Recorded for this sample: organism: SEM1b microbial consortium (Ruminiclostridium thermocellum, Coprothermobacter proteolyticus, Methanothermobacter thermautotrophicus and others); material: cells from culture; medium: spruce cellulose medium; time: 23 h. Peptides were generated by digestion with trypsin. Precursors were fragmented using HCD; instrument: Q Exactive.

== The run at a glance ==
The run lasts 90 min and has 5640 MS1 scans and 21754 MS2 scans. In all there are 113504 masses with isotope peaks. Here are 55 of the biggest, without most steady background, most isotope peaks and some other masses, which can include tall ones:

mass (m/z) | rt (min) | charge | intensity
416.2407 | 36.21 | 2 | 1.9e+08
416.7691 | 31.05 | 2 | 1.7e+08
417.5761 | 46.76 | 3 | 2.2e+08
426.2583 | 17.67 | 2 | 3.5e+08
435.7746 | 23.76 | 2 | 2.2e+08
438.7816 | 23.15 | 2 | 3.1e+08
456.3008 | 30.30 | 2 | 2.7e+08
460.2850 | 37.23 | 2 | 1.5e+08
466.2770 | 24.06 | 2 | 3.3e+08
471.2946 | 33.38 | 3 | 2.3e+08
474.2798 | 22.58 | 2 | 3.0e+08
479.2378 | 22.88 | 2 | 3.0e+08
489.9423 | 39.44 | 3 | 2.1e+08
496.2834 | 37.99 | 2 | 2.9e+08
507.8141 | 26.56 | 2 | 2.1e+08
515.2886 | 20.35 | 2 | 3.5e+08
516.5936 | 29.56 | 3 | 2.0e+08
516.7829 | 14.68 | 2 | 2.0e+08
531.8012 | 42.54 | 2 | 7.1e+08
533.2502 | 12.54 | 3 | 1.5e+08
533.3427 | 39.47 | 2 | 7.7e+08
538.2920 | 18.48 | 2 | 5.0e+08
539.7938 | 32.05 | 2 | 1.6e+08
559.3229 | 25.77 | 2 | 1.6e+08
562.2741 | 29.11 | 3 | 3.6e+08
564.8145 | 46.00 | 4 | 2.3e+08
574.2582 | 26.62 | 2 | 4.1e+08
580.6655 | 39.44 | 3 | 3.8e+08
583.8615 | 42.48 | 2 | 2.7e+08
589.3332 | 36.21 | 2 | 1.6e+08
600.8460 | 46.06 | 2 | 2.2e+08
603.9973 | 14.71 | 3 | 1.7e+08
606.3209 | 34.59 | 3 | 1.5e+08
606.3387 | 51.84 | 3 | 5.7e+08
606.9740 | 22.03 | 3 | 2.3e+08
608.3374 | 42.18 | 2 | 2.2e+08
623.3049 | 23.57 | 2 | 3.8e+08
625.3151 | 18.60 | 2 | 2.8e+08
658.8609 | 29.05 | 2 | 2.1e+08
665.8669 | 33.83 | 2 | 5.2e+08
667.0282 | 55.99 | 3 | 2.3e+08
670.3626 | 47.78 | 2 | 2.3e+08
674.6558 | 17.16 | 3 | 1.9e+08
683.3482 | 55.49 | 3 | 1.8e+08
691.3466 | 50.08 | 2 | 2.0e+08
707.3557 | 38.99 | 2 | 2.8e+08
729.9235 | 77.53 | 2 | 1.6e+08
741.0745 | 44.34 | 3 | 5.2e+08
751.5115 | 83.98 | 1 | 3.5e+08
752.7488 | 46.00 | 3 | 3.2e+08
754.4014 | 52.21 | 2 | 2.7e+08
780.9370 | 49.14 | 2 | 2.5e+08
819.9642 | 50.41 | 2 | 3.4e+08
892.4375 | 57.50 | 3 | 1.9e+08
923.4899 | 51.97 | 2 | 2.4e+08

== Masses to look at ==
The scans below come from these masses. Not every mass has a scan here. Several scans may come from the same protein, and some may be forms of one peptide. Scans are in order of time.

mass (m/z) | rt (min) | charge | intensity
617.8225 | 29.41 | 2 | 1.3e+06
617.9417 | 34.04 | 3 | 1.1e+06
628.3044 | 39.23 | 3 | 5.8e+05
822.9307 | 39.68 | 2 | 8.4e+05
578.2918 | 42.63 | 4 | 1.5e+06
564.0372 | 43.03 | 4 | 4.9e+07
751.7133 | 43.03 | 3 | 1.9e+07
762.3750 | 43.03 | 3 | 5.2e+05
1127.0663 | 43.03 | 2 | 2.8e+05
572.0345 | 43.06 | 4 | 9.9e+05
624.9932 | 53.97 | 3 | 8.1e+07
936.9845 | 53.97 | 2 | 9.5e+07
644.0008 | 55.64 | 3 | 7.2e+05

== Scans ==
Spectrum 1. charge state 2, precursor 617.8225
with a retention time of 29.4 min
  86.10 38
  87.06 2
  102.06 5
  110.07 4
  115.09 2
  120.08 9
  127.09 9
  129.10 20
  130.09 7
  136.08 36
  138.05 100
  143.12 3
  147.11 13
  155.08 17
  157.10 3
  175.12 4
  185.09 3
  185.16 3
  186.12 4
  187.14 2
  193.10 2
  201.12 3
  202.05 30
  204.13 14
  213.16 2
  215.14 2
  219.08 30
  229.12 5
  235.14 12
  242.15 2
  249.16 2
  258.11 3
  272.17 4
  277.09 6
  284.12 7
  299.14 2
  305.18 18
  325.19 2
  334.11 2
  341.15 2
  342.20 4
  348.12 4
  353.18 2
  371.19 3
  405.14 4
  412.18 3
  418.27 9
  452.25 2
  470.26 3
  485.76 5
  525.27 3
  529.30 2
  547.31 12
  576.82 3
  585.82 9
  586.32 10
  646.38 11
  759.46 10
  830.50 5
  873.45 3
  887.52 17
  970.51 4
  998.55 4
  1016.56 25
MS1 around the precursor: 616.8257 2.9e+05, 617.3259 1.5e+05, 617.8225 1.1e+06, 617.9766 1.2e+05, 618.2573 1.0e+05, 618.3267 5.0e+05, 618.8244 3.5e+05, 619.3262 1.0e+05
Suggested sequence: AM(+15.99)EGALVELTGK - secure
Fragment annotation:
86.10	L/I immonium
219.08	b2
1016.56	y10
129.10	y1-H2O
305.18	y3
155.08	b2-CH4SO
887.52	y9
204.13	y2
147.11	y1
547.31	y5
646.38	y6
759.46	y7
586.32	precursor-CH4SO^2 iso1
585.82	precursor-CH4SO^2
418.27	y4
284.12	b3-CH4SO
130.09	y1-NH3
102.06	E immonium
830.50	y8
348.12	b3
186.12	y2-H2O
342.20	internal-LVE
998.55	y10-H2O
405.14	b4
258.11	internal-EGA
525.27	b6-CH4SO
371.19	internal-EGAL
412.18	b5-CH4SO
341.15	b4-CH4SO
529.30	y5-H2O
242.15	internal-GAL
334.11	internal-M(+15.99)EG

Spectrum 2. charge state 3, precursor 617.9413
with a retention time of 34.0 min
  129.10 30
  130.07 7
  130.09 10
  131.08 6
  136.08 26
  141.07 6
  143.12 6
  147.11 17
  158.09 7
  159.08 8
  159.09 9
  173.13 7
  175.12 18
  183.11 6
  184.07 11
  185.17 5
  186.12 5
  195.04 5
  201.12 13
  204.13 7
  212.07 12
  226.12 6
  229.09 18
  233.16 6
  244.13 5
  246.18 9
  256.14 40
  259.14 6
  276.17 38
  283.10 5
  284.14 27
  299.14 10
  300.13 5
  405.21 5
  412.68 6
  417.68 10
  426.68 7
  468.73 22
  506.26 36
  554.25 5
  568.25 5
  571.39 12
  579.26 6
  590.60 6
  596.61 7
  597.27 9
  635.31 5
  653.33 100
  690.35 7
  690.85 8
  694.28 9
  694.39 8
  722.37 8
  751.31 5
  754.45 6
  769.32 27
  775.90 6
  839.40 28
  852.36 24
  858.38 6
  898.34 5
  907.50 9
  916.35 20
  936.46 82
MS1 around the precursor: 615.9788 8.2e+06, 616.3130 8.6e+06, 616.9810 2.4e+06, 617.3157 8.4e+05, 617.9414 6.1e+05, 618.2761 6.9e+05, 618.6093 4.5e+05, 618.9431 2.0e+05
Suggested sequence: GTDKM(+31.99)FGM(+15.99)PWFTETR - probable
Fragment annotation:
653.33	y5
936.46	y7
256.14	internal-PW-CO
276.17	y2
506.26	y4
839.40	y6
769.32	b7
284.14	internal-PW
852.36	b8-CH4SO
468.73	y7^2
916.35	b8
175.12	y1
694.28	b6-H2O
159.09	W immonium
159.08	b2
596.61	precursor-CH4SO^3
158.09	y1-NH3
131.08	a2
259.14	y2-NH3
141.07	b2-H2O
244.13	internal-DK
405.21	y3
751.31	b7-H2O
635.31	y5-H2O
898.34	b8-H2O

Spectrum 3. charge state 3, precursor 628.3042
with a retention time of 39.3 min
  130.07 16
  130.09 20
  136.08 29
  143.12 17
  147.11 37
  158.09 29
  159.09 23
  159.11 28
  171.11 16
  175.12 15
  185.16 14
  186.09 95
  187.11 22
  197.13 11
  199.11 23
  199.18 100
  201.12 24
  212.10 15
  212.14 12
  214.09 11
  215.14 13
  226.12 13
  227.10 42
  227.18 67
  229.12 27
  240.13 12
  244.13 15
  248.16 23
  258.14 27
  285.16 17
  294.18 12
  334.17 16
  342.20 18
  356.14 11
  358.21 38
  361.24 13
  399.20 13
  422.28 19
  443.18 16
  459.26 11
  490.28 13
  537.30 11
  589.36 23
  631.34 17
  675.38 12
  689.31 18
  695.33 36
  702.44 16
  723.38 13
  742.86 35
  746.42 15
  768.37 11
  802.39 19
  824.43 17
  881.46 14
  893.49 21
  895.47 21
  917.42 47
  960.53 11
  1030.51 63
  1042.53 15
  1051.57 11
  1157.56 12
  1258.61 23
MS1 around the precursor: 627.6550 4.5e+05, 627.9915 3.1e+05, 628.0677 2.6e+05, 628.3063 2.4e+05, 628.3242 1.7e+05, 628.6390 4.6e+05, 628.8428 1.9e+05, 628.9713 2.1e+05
Suggested sequence: (+57.02)-AGVNPETDFATWDKFK - favoured
Fragment annotation:
186.09	b2
147.11	y1
742.86	y12^2
158.09	a2
1258.61	y10
159.09	W immonium
895.47	y7
130.09	y1-NH3
422.28	y3
285.16	b3
824.43	y6
443.18	internal-PETD
1042.53	y8
723.38	y5
399.20	b4
1157.56	y9
294.18	y2
537.30	y4

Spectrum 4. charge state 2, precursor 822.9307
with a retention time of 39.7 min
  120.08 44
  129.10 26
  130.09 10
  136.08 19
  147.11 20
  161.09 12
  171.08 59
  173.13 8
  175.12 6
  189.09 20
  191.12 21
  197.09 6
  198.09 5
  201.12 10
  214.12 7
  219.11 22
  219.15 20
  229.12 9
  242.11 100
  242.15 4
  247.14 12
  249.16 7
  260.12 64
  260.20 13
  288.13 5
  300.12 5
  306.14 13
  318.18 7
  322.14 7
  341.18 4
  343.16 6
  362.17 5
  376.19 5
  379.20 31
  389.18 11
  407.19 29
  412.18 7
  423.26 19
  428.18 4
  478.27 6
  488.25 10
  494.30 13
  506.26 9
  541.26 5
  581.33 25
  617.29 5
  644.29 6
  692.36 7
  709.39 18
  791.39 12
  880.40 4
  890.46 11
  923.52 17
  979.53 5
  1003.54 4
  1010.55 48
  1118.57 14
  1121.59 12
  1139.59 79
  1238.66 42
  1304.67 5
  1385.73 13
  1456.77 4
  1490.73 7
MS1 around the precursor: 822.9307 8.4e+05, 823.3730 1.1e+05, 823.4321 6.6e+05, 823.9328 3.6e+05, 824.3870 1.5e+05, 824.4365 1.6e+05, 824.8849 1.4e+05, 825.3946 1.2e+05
Suggested sequence: TSAFVESTLQSAYIK - secure
Fragment annotation:
242.11	b3-H2O
1139.59	y10
260.12	b3
171.08	b2-H2O
1010.55	y9
120.08	F immonium
1238.66	y11
379.20	a4
407.19	b4
129.10	y1-H2O
581.33	y5
219.11	internal-AF
191.12	internal-AF-CO
147.11	y1
219.15	internal-FV-CO
189.09	b2
423.26	y3
136.08	Y immonium
709.39	y6
923.52	y8
1385.73	y12
494.30	y4
260.20	y2
306.14	internal-SAF
161.09	a2
247.14	internal-FV
1121.59	y10-H2O
389.18	b4-H2O
201.12	internal-VE-CO
488.25	b5-H2O
130.09	y1-NH3
229.12	internal-VE
506.26	b5
692.36	y6-NH3
322.14	internal-SAY
318.18	internal-AFV
478.27	a5
376.19	internal-FVE
288.13	internal-SAF-H2O
617.29	b6-H2O
242.15	internal-LQ
1456.77	y13

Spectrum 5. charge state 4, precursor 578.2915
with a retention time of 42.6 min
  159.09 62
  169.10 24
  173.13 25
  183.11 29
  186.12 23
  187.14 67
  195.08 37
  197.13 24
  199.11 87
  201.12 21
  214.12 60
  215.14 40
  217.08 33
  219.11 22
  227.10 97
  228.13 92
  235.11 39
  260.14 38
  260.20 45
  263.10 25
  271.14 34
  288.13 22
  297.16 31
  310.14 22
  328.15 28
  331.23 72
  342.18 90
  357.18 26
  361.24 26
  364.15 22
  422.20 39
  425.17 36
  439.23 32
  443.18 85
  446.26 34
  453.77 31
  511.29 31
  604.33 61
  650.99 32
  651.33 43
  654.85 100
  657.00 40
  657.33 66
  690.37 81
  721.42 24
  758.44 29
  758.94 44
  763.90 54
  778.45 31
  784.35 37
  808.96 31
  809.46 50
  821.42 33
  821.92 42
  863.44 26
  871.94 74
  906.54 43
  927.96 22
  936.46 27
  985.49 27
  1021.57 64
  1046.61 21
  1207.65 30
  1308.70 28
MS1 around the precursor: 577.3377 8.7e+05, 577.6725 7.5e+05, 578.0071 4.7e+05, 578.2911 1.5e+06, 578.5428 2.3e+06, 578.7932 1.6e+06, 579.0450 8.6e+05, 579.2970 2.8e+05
Suggested sequence: AGVNPETDFATWDK(+57.02)FKDALK - outside chance or AGVNPETDFATWDKFK(+57.02)DALK - outside chance
Positional isomers that this scan does not fully resolve.
Fragment annotation under the best match:
654.85	y10^2
227.10	internal-PE
228.13	b3
342.18	b4
199.11	internal-PE-CO
443.18	internal-PETD
690.37	y11^2
871.94	y14^2
331.23	y3
657.33	y16^3 iso1
1021.57	y8
159.09	W immonium
604.33	y9^2
214.12	internal-VN
763.90	y12^2
260.20	y2
906.54	y7
821.92	y13^2 iso1
657.00	y16^3
422.20	b5-NH3
235.11	internal-DF-CO
260.14	internal-TW-CO
784.35	b8
446.26	y4
271.14	internal-GVN
217.08	internal-TD
821.42	y13^2
439.23	b5
453.77	y7^2
511.29	y8^2
1207.65	y9
328.15	internal-PET
1308.70	y10
936.46	y15^2
263.10	internal-DF
721.42	y6
186.12	internal-VN-CO
364.15	internal-TDF
219.11	internal-FA
310.14	internal-PET-H2O
288.13	internal-TW

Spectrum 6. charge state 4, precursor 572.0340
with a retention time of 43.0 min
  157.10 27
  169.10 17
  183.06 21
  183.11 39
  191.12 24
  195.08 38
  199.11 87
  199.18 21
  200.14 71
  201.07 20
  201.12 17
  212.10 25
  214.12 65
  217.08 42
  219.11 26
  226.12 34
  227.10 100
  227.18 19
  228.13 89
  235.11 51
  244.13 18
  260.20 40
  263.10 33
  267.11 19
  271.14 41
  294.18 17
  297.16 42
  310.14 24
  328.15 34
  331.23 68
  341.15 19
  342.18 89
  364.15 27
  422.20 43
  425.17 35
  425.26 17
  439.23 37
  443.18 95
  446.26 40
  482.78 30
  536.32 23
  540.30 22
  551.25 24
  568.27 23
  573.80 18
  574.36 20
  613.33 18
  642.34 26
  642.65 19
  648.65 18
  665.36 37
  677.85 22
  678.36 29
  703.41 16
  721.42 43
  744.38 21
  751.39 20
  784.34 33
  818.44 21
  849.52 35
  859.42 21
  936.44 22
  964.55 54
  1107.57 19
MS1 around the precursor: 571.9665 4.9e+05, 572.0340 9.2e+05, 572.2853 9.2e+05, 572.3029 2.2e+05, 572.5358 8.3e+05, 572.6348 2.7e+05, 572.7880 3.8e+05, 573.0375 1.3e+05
Suggested sequence: AGVNPETDFATW(+31.99)DKFKDALK - probable
Fragment annotation:
443.18	internal-PETD
228.13	b3
342.18	b4
200.14	a3
331.23	y3
964.55	y8
721.42	y6
422.20	b5-NH3
271.14	internal-GVN
260.20	y2
446.26	y4
439.23	b5
849.52	y7
328.15	internal-PET
784.34	b8
482.78	y8^2
678.36	y11^2 iso1
364.15	internal-TDF
642.34	y10^2
551.25	b6-NH3
310.14	internal-PET-H2O
568.27	b6
677.85	y11^2
859.42	y14^2
574.36	y5
751.39	y12^2
341.15	internal-NPE
648.65	y16^3
425.26	y7^2
703.41	y6-H2O

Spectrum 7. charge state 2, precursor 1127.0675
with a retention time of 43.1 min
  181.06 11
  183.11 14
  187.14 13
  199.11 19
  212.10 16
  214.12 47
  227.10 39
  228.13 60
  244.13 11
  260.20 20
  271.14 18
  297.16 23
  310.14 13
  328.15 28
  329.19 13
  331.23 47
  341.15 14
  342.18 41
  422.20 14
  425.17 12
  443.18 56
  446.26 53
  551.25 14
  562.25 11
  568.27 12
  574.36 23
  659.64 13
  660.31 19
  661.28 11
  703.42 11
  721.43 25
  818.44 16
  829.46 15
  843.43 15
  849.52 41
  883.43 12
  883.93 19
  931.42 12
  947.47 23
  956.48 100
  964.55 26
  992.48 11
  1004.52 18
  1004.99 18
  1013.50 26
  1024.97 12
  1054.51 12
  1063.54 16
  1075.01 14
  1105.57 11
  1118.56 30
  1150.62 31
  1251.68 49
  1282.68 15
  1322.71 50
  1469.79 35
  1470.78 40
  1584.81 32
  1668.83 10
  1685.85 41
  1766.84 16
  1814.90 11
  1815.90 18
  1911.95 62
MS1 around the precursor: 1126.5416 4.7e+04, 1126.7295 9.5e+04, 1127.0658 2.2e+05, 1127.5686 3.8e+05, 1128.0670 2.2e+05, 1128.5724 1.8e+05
Relative to scan 6, this peptide measures about 31.99 Da lighter. Recurring here: scan 6's b6, y2, y3, y4, y5, y6, y7 and y8. Moved by the same mass, divided by the ion's charge: scan 6's y14^2 to 843.43.
Suggested sequence: AGVNPETDFATWDKFKDALK - secure
Fragment annotation:
956.48	y16^2
1911.95	y16
228.13	b3
443.18	internal-PETD
446.26	y4
1322.71	y11
1251.68	y10
331.23	y3
214.12	internal-VN
1685.85	y14
849.52	y7
342.18	b4
1470.78	y12 iso1
227.10	internal-PE
1469.79	y12
1584.81	y13
1150.62	y9
1118.56	precursor-NH3^2
328.15	internal-PET
964.55	y8
1013.50	y17^2
721.43	y6
574.36	y5
947.47	y16-H2O^2
260.20	y2
199.11	internal-PE-CO
1004.99	y17-NH3^2
1815.90	y15 iso1
271.14	internal-GVN
212.10	internal-NP
843.43	y14^2
422.20	b5-NH3
551.25	b6-NH3
341.15	internal-NPE
310.14	internal-PET-H2O
568.27	b6
931.42	b9
244.13	internal-DK
703.42	y6-H2O
1814.90	y15
661.28	internal-PETDFA
1668.83	y14-NH3

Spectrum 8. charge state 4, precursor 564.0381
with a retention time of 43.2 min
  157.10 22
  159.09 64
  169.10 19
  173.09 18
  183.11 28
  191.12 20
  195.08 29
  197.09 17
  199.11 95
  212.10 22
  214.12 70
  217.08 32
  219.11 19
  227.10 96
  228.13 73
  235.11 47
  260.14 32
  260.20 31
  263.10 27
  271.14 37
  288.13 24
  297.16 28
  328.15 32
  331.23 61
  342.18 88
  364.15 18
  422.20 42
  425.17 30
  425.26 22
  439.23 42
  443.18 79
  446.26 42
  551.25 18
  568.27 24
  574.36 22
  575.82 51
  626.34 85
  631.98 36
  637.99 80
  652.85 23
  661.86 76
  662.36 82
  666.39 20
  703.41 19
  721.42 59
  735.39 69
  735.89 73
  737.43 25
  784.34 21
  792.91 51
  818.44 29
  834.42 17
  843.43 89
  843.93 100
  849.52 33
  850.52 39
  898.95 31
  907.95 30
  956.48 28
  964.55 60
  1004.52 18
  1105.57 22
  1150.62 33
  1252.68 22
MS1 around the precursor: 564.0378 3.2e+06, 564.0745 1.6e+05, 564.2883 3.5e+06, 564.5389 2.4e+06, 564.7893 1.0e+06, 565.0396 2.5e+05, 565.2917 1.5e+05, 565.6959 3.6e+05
The same neutral mass as scan 7, in a different charge state and at about the same time. Recurring here: that scan's y4, y5, y6, y7, y8, y9, y14^2 and y16^2.
Suggested sequence: AGVNPETDFATWDKFKDALK - secure
Fragment annotation:
843.93	y14^2 iso1
227.10	internal-PE
199.11	internal-PE-CO
843.43	y14^2
342.18	b4
626.34	y10^2
662.36	y11^2 iso1
637.99	y16^3
443.18	internal-PETD
661.86	y11^2
228.13	b3
735.89	y12^2 iso1
214.12	internal-VN
735.39	y12^2
159.09	W immonium
331.23	y3
964.55	y8
721.42	y6
575.82	y9^2
792.91	y13^2
235.11	internal-DF-CO
446.26	y4
422.20	b5-NH3
439.23	b5
271.14	internal-GVN
1150.62	y9
849.52	y7
217.08	internal-TD
260.14	internal-TW-CO
328.15	internal-PET
260.20	y2
898.95	y15-H2O^2
907.95	y15^2
956.48	y16^2
263.10	internal-DF
568.27	b6
288.13	internal-TW
652.85	y11-H2O^2
157.10	internal-GV
425.26	y7^2
212.10	internal-NP
574.36	y5
784.34	b8
191.12	internal-FA-CO
703.41	y6-H2O
219.11	internal-FA
173.09	internal-AT
551.25	b6-NH3
364.15	internal-TDF
834.42	y14-H2O^2

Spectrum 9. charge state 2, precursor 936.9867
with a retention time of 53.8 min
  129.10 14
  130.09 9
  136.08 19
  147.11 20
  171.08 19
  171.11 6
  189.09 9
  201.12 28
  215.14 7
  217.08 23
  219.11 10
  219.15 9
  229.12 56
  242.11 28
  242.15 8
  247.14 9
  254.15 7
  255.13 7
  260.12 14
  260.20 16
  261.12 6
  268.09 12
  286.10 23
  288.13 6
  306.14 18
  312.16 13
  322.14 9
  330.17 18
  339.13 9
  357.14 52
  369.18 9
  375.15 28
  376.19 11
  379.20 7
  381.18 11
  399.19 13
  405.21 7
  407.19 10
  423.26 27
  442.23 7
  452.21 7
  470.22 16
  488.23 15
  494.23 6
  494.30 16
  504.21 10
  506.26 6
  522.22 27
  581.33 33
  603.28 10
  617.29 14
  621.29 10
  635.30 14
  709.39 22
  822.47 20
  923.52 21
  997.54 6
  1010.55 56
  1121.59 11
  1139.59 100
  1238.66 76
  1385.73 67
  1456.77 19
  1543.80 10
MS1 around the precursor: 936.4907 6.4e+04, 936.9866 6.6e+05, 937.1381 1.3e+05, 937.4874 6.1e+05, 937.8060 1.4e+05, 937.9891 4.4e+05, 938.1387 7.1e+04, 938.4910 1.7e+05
Relative to scan 4, this peptide measures about 228.11 Da heavier. Shared peaks include that scan's y5, y6, y8, y9, y10, y11, y12 and y13. Shifted by that mass: that scan's b3 to 488.23 (b5 here), b4 to 635.30 (b6 here).
Suggested sequence: IDTSAFVESTLQSAYIK - secure
Fragment annotation:
1139.59	y10
1238.66	y11
1385.73	y12
229.12	b2
1010.55	y9
581.33	y5
375.15	internal-DTSA
242.11	internal-TSA-H2O
201.12	a2
423.26	y3
217.08	internal-DT
709.39	y6
923.52	y8
147.11	y1
822.47	y7
136.08	Y immonium
1456.77	y13
171.08	internal-TS-H2O
306.14	internal-SAF
330.17	b3
494.30	y4
470.22	b5-H2O
260.20	y2
488.23	b5
635.30	b6
129.10	y1-H2O
617.29	b6-H2O
260.12	internal-TSA
312.16	b3-H2O
399.19	b4-H2O
1121.59	y10-H2O
376.19	internal-FVE
1543.80	y14
407.19	internal-TSAF
219.11	internal-AF
322.14	internal-SAY
189.09	internal-TS
247.14	internal-FV
130.09	y1-NH3
219.15	internal-FV-CO
242.15	internal-LQ
405.21	internal-SAFV
215.14	internal-TL
288.13	internal-SAF-H2O

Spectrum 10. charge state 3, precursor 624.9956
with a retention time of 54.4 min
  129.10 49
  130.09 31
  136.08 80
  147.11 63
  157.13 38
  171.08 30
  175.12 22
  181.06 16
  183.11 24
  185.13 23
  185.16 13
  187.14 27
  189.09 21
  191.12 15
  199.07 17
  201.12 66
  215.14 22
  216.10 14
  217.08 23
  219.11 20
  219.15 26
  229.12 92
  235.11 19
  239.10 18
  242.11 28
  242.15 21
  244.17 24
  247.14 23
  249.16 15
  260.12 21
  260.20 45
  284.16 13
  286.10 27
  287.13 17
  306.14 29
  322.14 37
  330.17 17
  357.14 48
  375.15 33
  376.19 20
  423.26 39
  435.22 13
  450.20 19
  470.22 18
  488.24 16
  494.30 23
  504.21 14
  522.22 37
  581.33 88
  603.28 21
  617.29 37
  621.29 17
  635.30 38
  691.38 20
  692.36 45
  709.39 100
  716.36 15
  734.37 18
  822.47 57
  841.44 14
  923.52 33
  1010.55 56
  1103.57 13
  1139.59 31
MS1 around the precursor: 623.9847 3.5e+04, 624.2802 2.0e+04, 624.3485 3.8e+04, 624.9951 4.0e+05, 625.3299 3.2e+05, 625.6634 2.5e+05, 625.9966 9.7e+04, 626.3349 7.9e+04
The same neutral mass as scan 9, at another charge. Recurring here: that scan's y3, y4, y5, y6, y7, y8, y9 and y10.
Suggested sequence: IDTSAFVESTLQSAYIK - secure
Fragment annotation:
709.39	y6
229.12	b2
581.33	y5
136.08	Y immonium
201.12	a2
147.11	y1
822.47	y7
1010.55	y9
129.10	y1-H2O
692.36	y6-NH3
260.20	y2
423.26	y3
635.30	b6
617.29	b6-H2O
322.14	internal-SAY
375.15	internal-DTSA
923.52	y8
130.09	y1-NH3
1139.59	y10
171.08	internal-TS-H2O
306.14	internal-SAF
242.11	internal-TSA-H2O
187.14	internal-TL-CO
219.15	internal-FV-CO
494.30	y4
217.08	internal-DT
247.14	internal-FV
215.14	internal-TL
242.15	internal-LQ
260.12	internal-TSA
189.09	internal-TS
376.19	internal-FVE
219.11	internal-AF
691.38	y6-H2O
450.20	internal-QSAY
235.11	internal-AY
470.22	b5-H2O
734.37	b7
199.07	internal-DT-H2O
330.17	b3
287.13	internal-QSA
488.24	b5
191.12	internal-AF-CO
716.36	b7-H2O
216.10	internal-QS
435.22	internal-SAYI

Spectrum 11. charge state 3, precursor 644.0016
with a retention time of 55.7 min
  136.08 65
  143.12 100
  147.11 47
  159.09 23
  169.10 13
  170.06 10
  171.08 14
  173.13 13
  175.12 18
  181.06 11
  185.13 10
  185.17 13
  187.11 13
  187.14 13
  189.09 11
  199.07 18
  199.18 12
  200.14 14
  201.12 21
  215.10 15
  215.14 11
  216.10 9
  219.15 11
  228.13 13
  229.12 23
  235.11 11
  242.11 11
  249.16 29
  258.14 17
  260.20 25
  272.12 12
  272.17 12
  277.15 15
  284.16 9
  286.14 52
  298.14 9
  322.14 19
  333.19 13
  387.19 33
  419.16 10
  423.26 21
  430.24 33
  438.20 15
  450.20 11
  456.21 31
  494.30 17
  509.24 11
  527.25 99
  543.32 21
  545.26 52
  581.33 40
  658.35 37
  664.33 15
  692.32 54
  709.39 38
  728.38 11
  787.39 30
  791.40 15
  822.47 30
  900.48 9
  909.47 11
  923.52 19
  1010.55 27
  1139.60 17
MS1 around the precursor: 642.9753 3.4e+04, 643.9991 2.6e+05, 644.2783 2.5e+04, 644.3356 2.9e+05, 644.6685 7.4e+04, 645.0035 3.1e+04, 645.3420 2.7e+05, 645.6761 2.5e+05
Against scan 10, this peptide measures about 57.02 Da heavier. Shared peaks include that scan's y3, y4, y5, y6, y7, y8, y9 and y10. Moved by the same mass: that scan's b2 to 286.14, b3 to 387.19, b5 to 545.26, b6 to 692.32, b7 to 791.40.
Suggested sequence: (+57.02)-IDTSAFVESTLQSAYIK - favoured
Fragment annotation:
143.12	a1
527.25	b5-H2O
136.08	Y immonium
692.32	b6
286.14	b2
545.26	b5
147.11	y1
581.33	y5
709.39	y6
387.19	b3
456.21	b4-H2O
822.47	y7
249.16	internal-YI-CO
1010.55	y9
260.20	y2
229.12	internal-VE
201.12	internal-VE-CO
423.26	y3
923.52	y8
322.14	internal-SAY
494.30	y4
1139.60	y10
258.14	a2
791.40	b7
664.33	a6
277.15	internal-YI
171.08	internal-TS-H2O
187.14	internal-TL-CO
189.09	internal-TS
215.14	internal-TL
235.11	internal-AY
450.20	internal-QSAY
216.10	internal-QS

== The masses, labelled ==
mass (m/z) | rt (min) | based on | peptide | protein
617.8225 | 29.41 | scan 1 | AM(+15.99)EGALVELTGK | Extracellular solute-binding protein family 1 (A3DE73)
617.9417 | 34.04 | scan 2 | GTDKM(+31.99)FGM(+15.99)PWFTETR | Extracellular solute-binding protein family 1 (A3DE73)
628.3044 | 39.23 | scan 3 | (+57.02)-AGVNPETDFATWDKFK (uncertain) | Extracellular solute-binding protein family 1 (A3DE73), if the peptide is right
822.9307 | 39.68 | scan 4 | TSAFVESTLQSAYIK | Extracellular solute-binding protein family 1 (A3DE73)
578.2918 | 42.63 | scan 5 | AGVNPETDFATWDK(+57.02)FKDALK (only a guess) | Extracellular solute-binding protein family 1 (A3DE73), if the peptide is right
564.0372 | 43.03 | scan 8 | AGVNPETDFATWDKFKDALK | Extracellular solute-binding protein family 1 (A3DE73)
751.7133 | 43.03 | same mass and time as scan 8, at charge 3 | AGVNPETDFATWDKFKDALK | Extracellular solute-binding protein family 1 (A3DE73)
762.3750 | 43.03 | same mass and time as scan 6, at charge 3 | AGVNPETDFATW(+31.99)DKFKDALK | Extracellular solute-binding protein family 1 (A3DE73)
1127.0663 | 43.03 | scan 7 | AGVNPETDFATWDKFKDALK | Extracellular solute-binding protein family 1 (A3DE73)
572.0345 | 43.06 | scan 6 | AGVNPETDFATW(+31.99)DKFKDALK | Extracellular solute-binding protein family 1 (A3DE73)
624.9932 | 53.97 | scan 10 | IDTSAFVESTLQSAYIK | Extracellular solute-binding protein family 1 (A3DE73)
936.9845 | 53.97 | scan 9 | IDTSAFVESTLQSAYIK | Extracellular solute-binding protein family 1 (A3DE73)
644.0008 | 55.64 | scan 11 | (+57.02)-IDTSAFVESTLQSAYIK (uncertain) | Extracellular solute-binding protein family 1 (A3DE73), if the peptide is right

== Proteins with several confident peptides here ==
- Scans 1, 2, 4, 6, 7, 8, 9 and 10: 5 peptides of Extracellular solute-binding protein family 1 (Cthe_1020, A3DE73, Acetivibrio thermocellus). These scans cover residues 122-165 and 177-196 of its 459 residues. Scans 3, 5 and 11 may belong here too.